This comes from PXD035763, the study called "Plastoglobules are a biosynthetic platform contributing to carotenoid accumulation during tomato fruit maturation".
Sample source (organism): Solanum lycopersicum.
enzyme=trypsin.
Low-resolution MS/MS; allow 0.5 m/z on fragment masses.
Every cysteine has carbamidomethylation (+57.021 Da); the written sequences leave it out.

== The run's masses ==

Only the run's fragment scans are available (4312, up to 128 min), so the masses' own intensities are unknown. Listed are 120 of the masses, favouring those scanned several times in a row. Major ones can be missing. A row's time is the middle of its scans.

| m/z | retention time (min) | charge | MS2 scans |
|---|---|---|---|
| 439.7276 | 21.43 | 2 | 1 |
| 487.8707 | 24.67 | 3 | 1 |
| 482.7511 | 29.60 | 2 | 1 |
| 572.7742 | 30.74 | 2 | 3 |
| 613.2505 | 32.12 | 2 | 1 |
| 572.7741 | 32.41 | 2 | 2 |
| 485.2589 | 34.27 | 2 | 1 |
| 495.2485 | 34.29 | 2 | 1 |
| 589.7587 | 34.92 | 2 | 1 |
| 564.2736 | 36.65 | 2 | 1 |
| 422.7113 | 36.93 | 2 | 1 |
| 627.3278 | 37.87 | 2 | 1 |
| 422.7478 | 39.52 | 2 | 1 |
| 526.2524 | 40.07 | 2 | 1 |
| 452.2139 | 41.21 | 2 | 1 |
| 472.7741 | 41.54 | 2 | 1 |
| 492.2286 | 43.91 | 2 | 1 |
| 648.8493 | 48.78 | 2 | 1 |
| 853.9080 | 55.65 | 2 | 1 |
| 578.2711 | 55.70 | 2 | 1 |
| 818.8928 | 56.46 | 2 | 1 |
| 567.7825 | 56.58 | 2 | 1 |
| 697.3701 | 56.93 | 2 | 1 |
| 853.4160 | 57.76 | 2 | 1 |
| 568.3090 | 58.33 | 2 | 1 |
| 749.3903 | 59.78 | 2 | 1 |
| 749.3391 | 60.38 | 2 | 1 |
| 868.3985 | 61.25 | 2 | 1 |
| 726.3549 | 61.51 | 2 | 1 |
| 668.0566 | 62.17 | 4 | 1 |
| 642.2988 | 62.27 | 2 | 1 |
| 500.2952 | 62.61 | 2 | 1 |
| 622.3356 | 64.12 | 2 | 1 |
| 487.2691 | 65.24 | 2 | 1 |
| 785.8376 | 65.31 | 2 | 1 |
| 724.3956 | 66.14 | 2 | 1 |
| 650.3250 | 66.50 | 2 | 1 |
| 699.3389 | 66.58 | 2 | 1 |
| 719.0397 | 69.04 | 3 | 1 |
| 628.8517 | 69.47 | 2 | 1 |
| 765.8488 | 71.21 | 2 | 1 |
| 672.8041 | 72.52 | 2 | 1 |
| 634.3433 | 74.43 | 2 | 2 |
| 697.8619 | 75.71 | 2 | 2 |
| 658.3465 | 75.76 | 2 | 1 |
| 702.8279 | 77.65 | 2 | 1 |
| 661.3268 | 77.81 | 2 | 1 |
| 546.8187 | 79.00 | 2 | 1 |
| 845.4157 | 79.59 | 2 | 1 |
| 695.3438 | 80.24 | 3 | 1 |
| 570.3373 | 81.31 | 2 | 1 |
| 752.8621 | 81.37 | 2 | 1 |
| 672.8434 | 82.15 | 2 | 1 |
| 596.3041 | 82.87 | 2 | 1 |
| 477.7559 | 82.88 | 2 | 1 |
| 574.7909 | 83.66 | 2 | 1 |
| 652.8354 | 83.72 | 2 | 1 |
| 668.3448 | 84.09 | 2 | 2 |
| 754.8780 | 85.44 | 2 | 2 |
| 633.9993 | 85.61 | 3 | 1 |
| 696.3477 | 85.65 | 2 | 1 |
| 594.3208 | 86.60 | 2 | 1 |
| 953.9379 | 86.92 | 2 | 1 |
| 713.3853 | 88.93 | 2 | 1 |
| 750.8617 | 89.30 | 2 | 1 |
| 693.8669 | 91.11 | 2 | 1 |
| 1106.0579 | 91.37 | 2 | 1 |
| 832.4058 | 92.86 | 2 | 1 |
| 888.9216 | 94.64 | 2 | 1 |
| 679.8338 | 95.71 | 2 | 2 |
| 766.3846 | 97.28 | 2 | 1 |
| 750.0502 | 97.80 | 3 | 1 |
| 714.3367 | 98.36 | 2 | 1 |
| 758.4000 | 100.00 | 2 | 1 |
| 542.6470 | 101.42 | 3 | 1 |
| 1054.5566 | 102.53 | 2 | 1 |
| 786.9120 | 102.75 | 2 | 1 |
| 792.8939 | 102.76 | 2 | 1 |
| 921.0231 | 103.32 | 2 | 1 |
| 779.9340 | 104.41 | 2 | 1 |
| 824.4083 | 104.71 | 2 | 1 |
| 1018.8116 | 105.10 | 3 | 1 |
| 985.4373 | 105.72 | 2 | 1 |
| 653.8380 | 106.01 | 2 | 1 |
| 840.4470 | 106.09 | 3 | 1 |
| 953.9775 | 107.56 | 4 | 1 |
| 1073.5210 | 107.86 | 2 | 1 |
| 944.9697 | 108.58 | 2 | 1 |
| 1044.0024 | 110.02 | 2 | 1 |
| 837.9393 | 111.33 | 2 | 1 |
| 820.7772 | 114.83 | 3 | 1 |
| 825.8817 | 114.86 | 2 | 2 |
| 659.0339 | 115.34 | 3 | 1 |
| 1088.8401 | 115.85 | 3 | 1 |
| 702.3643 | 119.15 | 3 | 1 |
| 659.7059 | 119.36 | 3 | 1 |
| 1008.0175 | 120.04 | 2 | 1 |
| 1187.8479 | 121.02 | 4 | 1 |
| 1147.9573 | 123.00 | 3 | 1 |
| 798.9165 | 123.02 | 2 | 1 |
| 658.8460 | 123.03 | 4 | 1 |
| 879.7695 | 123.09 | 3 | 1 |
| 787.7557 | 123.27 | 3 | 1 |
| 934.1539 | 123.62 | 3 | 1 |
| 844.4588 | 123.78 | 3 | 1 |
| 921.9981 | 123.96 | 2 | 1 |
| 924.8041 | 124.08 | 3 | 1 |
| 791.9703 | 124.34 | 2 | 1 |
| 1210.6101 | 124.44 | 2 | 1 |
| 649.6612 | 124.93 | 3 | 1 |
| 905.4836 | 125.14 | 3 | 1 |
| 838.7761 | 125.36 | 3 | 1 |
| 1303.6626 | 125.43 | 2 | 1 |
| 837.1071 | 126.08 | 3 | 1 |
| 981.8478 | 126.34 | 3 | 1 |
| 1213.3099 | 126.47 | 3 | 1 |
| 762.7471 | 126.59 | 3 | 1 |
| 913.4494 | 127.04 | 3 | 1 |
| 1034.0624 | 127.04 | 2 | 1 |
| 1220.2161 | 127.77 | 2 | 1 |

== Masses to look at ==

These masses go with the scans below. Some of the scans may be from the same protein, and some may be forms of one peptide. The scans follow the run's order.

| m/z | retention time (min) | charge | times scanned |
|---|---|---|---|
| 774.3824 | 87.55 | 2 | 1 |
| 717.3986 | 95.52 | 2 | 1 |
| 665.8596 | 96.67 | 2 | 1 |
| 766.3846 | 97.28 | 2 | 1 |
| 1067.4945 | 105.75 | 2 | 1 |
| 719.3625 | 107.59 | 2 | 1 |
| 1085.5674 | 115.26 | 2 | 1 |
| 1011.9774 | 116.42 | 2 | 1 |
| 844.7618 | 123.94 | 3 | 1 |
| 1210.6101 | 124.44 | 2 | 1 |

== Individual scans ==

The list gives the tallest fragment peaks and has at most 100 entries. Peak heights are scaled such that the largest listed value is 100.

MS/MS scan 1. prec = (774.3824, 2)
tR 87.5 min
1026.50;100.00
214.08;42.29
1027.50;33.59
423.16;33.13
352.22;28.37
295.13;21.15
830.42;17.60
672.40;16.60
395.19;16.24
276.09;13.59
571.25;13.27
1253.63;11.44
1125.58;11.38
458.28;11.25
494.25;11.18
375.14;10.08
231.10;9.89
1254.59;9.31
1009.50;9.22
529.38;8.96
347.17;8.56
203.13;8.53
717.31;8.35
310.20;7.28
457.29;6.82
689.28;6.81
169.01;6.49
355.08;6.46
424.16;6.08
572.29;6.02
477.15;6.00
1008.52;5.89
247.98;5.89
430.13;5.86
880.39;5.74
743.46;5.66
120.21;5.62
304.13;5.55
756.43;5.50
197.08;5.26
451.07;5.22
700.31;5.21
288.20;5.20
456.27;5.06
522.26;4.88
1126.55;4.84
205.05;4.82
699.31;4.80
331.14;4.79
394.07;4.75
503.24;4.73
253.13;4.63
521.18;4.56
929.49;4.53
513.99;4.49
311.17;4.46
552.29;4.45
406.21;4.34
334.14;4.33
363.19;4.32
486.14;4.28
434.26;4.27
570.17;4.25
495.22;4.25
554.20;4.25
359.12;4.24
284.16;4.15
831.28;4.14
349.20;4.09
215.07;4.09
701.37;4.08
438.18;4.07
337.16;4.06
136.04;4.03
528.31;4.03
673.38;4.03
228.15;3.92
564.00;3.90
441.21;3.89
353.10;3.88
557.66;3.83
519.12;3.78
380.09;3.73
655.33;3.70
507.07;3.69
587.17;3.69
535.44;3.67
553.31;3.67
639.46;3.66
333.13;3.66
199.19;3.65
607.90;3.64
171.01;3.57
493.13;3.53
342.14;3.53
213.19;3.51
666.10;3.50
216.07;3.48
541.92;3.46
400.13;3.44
Ions assigned:
ion	m/z
y2+ +YK	310.20
y3+ +F	457.29
y4+ +N	571.25
y5+ +T	672.40
y6+ +A	743.46
y7+ +S	830.42
y8+ +V	929.49
y9+ +P	1026.50
y10+ +V	1125.58
y12+ +GA	1253.63
b2+ +FM(ox)	295.13
b3+ +G	352.22
b4+ +A	423.16
b5+ +V	522.26
y5-NH3+	655.33
y9-H2O+	1008.52
y9-NH3+	1009.50
b3-H2O+	334.14
b7-H2O+	700.31
a4+	395.19
a5+	494.25
Imm-Y	136.04
b3+ isotope	353.10
b4+ isotope	424.16
y4+ isotope	572.29
y5+ isotope	673.38
y7+ isotope	831.28
y9+ isotope	1027.50
y10+ isotope	1126.55
y12+ isotope	1254.59
Best candidate: FM(ox)GAVPVSATNFYK 99%

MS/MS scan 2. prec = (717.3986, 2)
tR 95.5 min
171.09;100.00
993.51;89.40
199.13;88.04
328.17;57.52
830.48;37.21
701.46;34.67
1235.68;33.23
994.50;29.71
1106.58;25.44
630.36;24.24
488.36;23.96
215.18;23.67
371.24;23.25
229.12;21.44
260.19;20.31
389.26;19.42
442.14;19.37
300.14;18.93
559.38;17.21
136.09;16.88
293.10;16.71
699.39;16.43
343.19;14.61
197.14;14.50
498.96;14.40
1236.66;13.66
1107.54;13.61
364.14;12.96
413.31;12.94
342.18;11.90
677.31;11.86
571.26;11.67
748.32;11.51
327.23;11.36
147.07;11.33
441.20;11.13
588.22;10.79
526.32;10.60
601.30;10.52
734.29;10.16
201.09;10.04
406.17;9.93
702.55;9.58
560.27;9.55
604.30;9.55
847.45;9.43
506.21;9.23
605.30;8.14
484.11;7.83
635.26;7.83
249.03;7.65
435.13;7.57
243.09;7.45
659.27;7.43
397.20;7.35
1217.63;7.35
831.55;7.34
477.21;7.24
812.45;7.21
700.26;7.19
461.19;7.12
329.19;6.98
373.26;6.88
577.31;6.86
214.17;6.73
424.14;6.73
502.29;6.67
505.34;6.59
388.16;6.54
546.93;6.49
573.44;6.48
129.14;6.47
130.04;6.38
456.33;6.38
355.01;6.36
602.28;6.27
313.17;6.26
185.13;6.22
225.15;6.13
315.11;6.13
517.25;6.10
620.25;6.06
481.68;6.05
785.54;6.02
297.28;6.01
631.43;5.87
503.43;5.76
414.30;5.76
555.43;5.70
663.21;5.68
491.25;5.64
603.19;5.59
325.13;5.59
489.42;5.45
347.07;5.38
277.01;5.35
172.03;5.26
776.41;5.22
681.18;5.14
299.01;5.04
Ions assigned:
ion	m/z
y1+ +K	147.07
y2+ +I	260.19
y3+ +E	389.26
y4+ +V	488.36
y5+ +A	559.38
y6+ +A	630.36
y7+ +A	701.46
y8+ +E	830.48
y9+ +Y	993.51
y10+ +I	1106.58
y11+ +E	1235.68
b2+ +VV	199.13
b3+ +E	328.17
b4+ +I	441.20
b5+ +Y	604.30
y1-H2O+	129.14
y2-NH3+	243.09
y3-H2O+	371.24
y8-H2O+	812.45
y11-H2O+	1217.63
a2+	171.09
a3+	300.14
a4+	413.31
a7+	776.41
a8+	847.45
Imm-Y	136.09
y4+ isotope	489.42
y6+ isotope	631.43
y7+ isotope	702.55
y8+ isotope	831.55
y9+ isotope	994.50
y10+ isotope	1107.54
y11+ isotope	1236.66
Best candidate: VVEIYEAAAVEIK 99%

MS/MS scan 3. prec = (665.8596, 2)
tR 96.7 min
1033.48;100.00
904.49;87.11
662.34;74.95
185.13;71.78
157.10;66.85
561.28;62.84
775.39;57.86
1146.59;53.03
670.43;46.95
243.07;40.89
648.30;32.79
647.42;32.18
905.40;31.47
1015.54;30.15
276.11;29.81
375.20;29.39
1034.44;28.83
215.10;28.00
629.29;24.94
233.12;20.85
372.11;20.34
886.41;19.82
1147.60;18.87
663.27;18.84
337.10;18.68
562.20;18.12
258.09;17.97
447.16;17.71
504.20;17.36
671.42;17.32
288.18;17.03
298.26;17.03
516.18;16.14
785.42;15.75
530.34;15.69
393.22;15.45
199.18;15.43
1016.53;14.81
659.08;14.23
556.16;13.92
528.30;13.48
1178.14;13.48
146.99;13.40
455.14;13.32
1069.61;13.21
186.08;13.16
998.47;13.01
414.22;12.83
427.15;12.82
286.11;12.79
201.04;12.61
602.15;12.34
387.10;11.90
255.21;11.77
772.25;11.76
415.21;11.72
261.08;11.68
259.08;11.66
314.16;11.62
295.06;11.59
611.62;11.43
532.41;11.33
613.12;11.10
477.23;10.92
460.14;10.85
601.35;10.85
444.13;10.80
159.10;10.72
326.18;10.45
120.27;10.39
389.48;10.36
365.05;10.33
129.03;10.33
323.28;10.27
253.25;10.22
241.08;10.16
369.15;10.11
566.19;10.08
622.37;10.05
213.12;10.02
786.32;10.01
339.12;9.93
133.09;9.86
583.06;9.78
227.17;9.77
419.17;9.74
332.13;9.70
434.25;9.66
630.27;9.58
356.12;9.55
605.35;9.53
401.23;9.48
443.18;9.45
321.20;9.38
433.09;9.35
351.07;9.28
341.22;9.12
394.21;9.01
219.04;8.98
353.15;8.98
Ions assigned:
ion	m/z
y1+ +K	146.99
y2+ +E	276.11
y3+ +V	375.20
y4+ +E	504.20
y5+ +G	561.28
y6+ +T	662.34
y7+ +L	775.39
y8+ +E	904.49
y9+ +E	1033.48
y10+ +I	1146.59
b2+ +AL	185.13
b3+ +I	298.26
b4+ +E	427.15
b5+ +E	556.16
y8-H2O+	886.41
a2+	157.10
a5+	528.30
y5+ isotope	562.20
y6+ isotope	663.27
y8+ isotope	905.40
y9+ isotope	1034.44
y10+ isotope	1147.60
Best candidate: ALIEELTGEVEK 99%

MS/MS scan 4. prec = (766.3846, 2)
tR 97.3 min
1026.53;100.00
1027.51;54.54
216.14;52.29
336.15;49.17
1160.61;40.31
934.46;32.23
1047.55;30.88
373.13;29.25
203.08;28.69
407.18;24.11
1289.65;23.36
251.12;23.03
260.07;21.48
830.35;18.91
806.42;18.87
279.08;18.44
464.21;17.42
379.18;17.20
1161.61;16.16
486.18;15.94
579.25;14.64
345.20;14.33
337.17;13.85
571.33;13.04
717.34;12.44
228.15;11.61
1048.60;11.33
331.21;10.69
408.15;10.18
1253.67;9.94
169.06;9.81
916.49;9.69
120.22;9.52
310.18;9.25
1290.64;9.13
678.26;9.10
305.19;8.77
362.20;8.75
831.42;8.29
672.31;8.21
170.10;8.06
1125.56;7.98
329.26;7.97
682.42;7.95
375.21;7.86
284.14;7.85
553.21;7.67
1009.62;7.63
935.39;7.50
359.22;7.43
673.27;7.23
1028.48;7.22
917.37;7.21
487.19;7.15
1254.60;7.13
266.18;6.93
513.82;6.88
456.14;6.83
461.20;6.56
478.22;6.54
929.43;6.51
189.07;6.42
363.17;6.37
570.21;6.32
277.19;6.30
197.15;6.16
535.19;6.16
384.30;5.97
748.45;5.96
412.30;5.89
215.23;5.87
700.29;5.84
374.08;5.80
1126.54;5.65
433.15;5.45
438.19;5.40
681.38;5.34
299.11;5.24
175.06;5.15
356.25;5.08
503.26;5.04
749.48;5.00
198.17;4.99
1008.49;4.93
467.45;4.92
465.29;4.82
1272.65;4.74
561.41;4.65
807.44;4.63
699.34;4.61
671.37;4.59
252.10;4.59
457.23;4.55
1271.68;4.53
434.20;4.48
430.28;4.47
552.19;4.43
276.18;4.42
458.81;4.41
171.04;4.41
Against scan 1, this peptide measures about 16.00 Da lighter. Recurring here: scan 1's y3+, y4+, y5+, y7+, y8+, y9+, y10+ and y12+. Shifted by that mass: scan 1's b2+ to 279.08, b3+ to 336.15, b4+ to 407.18.
Ions assigned:
ion	m/z
y2+ +YK	310.18
y3+ +F	457.23
y4+ +N	571.33
y5+ +T	672.31
y7+ +SA	830.35
y8+ +V	929.43
y9+ +P	1026.53
y9++	513.82
y10+ +V	1125.56
y12+ +GA	1253.67
b2+ +FM	279.08
b3+ +G	336.15
b4+ +A	407.18
y4-H2O+	553.21
y9-H2O+	1008.49
a2+	251.12
a4+	379.18
a5+	478.22
a11+	1047.55
y7+ isotope	831.42
y9+ isotope	1027.51
y10+ isotope	1126.54
y12+ isotope	1254.60
Best candidate: FMGAVPVSATNFYK 99%

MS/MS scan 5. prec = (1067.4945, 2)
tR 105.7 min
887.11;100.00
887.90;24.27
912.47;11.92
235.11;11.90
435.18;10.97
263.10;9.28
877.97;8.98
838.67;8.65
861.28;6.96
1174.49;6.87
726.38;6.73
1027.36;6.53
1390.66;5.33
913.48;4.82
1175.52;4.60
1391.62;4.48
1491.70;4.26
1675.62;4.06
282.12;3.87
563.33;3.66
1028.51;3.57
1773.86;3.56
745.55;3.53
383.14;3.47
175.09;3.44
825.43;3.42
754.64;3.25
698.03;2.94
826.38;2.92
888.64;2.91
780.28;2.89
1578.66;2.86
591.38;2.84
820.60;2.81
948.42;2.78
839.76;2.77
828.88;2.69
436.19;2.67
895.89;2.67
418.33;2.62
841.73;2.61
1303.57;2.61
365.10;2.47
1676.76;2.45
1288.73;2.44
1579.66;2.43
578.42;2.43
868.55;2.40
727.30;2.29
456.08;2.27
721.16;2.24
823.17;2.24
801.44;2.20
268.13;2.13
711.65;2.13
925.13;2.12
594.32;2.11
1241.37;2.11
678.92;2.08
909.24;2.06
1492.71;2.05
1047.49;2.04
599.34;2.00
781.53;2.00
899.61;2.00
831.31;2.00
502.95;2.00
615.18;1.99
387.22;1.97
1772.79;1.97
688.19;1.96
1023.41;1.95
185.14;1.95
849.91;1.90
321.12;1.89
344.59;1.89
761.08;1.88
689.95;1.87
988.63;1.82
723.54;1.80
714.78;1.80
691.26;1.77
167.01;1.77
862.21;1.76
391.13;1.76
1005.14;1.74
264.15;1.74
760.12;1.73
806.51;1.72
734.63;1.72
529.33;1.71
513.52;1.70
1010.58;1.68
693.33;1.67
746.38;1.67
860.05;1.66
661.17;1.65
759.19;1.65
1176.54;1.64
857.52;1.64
Ions assigned:
ion	m/z
y1+ +R	175.09
y3+ +PY	435.18
y4+ +Q	563.33
y6+ +VY	825.43
y7+ +S	912.47
y8+ +D	1027.36
y9+ +F	1174.49
y10+ +E	1303.57
y12+ +TS	1491.70
y13+ +S	1578.66
y14++ +P	838.67
y15++ +P	887.11
b2+ +DF	263.10
y15-H2O++	877.97
a2+	235.11
y3+ isotope	436.19
y7+ isotope	913.48
y8+ isotope	1028.51
y9+ isotope	1175.52
y12+ isotope	1492.71
y13+ isotope	1579.66
Best candidate: DFVPPSTSEFDSVYQPYR 99%

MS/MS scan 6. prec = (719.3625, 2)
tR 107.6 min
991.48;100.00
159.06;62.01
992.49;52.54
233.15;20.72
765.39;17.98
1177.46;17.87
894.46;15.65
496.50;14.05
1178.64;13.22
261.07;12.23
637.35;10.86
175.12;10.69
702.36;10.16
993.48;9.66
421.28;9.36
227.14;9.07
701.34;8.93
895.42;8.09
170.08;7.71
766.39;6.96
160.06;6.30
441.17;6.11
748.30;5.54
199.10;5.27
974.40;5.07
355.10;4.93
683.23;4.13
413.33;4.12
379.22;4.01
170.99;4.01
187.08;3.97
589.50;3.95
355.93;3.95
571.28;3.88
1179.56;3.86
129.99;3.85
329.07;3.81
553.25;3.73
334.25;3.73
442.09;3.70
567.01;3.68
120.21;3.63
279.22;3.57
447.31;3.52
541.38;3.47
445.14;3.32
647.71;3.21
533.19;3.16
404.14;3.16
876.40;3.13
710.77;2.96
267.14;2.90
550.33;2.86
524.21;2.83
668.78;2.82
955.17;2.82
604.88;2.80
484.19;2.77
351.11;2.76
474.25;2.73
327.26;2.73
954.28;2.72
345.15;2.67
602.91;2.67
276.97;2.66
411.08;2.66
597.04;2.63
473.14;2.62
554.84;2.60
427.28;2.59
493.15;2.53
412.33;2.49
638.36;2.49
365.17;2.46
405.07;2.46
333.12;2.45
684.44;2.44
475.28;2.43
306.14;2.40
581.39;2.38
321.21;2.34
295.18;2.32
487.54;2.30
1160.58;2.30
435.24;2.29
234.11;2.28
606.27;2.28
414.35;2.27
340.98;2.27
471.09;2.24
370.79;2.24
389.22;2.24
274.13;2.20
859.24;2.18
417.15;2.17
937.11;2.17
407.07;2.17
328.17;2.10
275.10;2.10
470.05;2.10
Ions assigned:
ion	m/z
y1+ +R	175.12
y2+ +V	274.13
y3+ +F	421.28
y4+ +E	550.33
y5+ +S	637.35
y6+ +Q	765.39
y7+ +E	894.46
y8+ +P	991.48
y8++	496.50
y9+ +W	1177.46
b2+ +LF	261.07
b3+ +W	447.31
y7-H2O+	876.40
y9-NH3+	1160.58
a2+	233.15
Imm-W	159.06
y5+ isotope	638.36
y6+ isotope	766.39
y7+ isotope	895.42
y8+ isotope	992.49
y9+ isotope	1178.64
Best candidate: LFWPEQSEFVR 99%

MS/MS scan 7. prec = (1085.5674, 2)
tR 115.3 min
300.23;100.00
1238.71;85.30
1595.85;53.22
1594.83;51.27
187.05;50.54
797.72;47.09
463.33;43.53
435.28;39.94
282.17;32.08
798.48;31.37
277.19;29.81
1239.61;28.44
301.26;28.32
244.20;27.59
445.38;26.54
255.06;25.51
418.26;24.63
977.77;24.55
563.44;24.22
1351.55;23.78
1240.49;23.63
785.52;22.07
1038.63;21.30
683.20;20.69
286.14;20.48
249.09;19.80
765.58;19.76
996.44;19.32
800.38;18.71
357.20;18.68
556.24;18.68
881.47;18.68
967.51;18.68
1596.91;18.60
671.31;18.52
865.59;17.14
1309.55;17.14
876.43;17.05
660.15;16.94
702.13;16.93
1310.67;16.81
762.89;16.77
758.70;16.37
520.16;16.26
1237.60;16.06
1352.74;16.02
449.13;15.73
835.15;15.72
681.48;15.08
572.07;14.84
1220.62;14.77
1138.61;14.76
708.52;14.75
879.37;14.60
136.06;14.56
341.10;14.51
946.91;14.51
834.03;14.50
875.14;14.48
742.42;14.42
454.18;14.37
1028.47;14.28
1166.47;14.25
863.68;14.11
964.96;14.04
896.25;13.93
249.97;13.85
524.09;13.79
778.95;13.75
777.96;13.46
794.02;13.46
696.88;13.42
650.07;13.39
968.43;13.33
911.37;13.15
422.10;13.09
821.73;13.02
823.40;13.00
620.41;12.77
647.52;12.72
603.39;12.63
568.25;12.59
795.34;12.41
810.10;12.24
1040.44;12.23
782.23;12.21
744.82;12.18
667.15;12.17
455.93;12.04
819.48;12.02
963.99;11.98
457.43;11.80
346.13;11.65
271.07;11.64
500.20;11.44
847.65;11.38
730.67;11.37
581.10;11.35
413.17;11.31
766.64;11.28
Ions assigned:
ion	m/z
y2+ +PK	244.20
y4+ +VN	457.43
y5+ +V	556.24
y6+ +D	671.31
y7+ +E	800.38
y9+ +NN	1028.47
y11+ +PL	1238.71
y15+	1594.83
y15++	797.72
b2+ +SV	187.05
b3+ +L	300.23
b4+ +Y	463.33
y11-H2O+	1220.62
b3-H2O+	282.17
a4+	435.28
Imm-Y	136.06
y11+ isotope	1239.61
y15+ isotope	1595.85
Best candidate: SVLYIPGMAPLNNEDVVNPK 99%

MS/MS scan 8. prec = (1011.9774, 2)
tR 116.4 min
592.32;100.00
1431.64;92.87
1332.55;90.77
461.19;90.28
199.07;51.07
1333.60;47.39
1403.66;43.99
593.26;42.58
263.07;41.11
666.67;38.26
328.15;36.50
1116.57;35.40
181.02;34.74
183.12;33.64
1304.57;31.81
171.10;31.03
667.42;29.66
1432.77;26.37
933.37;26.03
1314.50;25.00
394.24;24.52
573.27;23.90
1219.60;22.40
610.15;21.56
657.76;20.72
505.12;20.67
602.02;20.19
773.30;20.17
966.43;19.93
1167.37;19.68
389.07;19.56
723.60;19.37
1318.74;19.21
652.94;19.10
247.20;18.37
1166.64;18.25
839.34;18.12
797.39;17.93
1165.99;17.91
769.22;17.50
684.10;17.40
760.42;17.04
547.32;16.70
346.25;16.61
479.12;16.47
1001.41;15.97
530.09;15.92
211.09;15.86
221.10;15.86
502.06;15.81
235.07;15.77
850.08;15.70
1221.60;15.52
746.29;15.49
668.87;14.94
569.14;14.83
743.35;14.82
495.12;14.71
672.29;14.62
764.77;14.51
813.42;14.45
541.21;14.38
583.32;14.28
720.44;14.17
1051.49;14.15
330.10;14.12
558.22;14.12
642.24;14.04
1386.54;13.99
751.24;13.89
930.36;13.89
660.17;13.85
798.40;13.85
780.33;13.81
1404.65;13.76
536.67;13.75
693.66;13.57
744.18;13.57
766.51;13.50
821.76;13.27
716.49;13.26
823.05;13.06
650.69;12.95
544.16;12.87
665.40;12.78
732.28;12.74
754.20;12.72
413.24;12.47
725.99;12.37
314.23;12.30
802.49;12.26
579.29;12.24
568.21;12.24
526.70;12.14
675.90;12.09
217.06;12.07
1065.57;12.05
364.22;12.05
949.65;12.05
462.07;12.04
Ions assigned:
ion	m/z
y2+ +DL	247.20
y3+ +F	394.24
y4+ +T	495.12
y5+ +P	592.32
y13++	725.99
b2+ +LP	211.09
b5+ +YQA	573.27
b7+ +SH	797.39
b9+ +GF	1001.41
b10+ +D	1116.57
b12+ +SE	1332.55
b13+ +V	1431.64
b6-H2O+	642.24
b7-NH3+	780.33
b12-H2O+	1314.50
a2+	183.12
a3+	346.25
y5+ isotope	593.26
b12+ isotope	1333.60
b13+ isotope	1432.77
Best candidate: LPYQASHGFDSEVPTFDL 99%

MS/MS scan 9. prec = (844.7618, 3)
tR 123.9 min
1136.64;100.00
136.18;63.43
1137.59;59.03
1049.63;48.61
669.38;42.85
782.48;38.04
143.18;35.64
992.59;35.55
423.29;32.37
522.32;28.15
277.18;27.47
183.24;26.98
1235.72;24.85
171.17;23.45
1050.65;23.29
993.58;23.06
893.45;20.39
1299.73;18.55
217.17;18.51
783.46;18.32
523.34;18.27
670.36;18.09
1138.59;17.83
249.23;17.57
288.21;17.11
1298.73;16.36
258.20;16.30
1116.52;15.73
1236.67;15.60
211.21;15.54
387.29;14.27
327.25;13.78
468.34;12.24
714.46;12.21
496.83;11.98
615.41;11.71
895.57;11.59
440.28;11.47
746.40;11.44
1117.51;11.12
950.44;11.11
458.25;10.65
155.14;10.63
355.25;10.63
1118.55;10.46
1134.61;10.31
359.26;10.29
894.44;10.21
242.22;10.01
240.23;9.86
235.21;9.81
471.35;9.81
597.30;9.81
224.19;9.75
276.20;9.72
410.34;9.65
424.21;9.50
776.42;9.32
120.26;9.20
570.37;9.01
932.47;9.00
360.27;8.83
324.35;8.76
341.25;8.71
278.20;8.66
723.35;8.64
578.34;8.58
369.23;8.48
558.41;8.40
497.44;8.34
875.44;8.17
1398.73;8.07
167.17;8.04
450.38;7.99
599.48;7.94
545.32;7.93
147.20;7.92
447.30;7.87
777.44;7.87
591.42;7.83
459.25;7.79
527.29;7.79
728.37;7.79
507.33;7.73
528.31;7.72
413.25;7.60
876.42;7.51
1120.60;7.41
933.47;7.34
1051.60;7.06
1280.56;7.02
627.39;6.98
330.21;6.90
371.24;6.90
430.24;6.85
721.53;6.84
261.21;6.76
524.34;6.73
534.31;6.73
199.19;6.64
Ions assigned:
ion	m/z
y1+ +K	147.20
y2+ +E	276.20
y3+ +F	423.29
y4+ +V	522.32
y5+ +F	669.38
y6+ +I	782.48
y7+ +I	895.57
y8+ +P	992.59
y8++	496.83
y9+ +G	1049.63
y10+ +S	1136.64
y11+ +V	1235.72
y12+ +Y	1398.73
b2+ +AV	171.17
b3+ +S	258.20
b4+ +E	387.29
b5+ +A	458.25
b6+ +S	545.32
b8+ +SN	746.40
b9+ +F	893.45
b9++	447.30
b10+ +G	950.44
b12+ +PS	1134.61
b3-H2O+	240.23
b4-H2O+	369.23
b5-H2O+	440.28
b6-H2O+	527.29
b8-H2O+	728.37
b9-H2O+	875.44
b12-H2O+	1116.52
b13-NH3+	1280.56
a2+	143.18
a4+	359.26
a5+	430.24
b10-H2O+ or b19++	932.47
Imm-Y	136.18
y3+ isotope	424.21
y5+ isotope	670.36
y6+ isotope	783.46
b9+ isotope	894.44
y8+ isotope	993.58
y9+ isotope	1050.65
b12-H2O+ isotope	1117.51
y10+ isotope	1137.59
y11+ isotope	1236.67
Best candidate: AVSEASSNFGPSYVSGPIIFVFEK 99%

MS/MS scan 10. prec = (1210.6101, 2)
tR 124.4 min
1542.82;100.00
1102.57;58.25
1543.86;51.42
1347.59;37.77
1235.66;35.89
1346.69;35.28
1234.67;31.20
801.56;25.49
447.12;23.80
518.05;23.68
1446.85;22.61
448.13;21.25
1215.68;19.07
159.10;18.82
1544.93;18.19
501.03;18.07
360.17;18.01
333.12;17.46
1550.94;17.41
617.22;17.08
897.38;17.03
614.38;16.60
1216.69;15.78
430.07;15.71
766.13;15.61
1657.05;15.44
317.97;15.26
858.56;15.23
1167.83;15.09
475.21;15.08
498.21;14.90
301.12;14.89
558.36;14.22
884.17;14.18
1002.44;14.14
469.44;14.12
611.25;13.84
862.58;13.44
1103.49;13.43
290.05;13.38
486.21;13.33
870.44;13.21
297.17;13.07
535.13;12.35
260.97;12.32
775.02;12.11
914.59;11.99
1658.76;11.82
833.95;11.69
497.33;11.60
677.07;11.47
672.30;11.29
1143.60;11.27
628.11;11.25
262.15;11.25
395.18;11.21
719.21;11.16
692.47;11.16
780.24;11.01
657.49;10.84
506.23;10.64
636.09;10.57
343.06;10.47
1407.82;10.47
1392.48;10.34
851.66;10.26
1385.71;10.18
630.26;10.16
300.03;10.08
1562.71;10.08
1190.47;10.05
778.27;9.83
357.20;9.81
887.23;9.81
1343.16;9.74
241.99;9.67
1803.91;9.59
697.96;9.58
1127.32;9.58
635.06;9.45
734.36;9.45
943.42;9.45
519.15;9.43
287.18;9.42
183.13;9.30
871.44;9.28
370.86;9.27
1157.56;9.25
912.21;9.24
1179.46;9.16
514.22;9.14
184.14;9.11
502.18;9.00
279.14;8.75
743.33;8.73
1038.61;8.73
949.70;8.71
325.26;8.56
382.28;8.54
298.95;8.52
Ions assigned:
ion	m/z
y5+	558.36
y6+ +N	672.30
y8+ +LE	914.59
y10+ +ST	1102.57
y11+ +I	1215.68
y12+ +M	1346.69
y14+ +PV	1542.82
y16+ +FN	1803.91
b2+ +WM	317.97
b3+ +E	447.12
b5+ +VA	617.22
b2-H2O+	300.03
a2+	290.05
y10+ isotope	1103.49
y11+ isotope	1216.69
y14+ isotope	1543.86
Best candidate: WMEVAFNPVMISTLENGNIVR 99%

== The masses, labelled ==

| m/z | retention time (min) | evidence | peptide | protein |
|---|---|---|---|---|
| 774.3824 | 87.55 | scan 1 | FM(ox)GAVPVSATNFYK | Acyltransferase (A0A3Q7FEH1) |
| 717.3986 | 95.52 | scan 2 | VVEIYEAAAVEIK | Plasma membrane-associated cation-binding protein 1 (A0A3Q7IAT1) |
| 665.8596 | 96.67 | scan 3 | ALIEELTGEVEK | Acyltransferase (A0A3Q7FEH1) |
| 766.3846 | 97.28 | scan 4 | FMGAVPVSATNFYK | Acyltransferase (A0A3Q7FEH1) |
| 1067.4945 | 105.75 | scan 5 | DFVPPSTSEFDSVYQPYR | Acyltransferase (A0A3Q7FEH1) |
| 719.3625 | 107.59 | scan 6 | LFWPEQSEFVR | Acyltransferase (A0A3Q7FEH1) |
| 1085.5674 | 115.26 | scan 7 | SVLYIPGMAPLNNEDVVNPK | DNA-directed RNA polymerase (A0A3Q7H7Q7) |
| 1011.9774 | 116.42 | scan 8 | LPYQASHGFDSEVPTFDL | Acyltransferase (A0A3Q7FEH1) |
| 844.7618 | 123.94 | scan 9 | AVSEASSNFGPSYVSGPIIFVFEK | Plasma membrane-associated cation-binding protein 1 (A0A3Q7IAT1) |
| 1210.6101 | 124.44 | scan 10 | WMEVAFNPVMISTLENGNIVR | Acyltransferase (A0A3Q7FEH1) |

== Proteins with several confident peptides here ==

- Scans 1, 3, 4, 5, 6, 8 and 10: 6 peptides of Acyltransferase (A0A3Q7FEH1). These scans cover residues 17-55, 122-135, 163-173, 211-222 and 306-323 of its 323 residues.
- Scans 2 and 9: 2 peptides of Plasma membrane-associated cation-binding protein 1 (LOC101260974, A0A3Q7IAT1). These scans cover residues 55-67 and 102-125 of its 201 residues.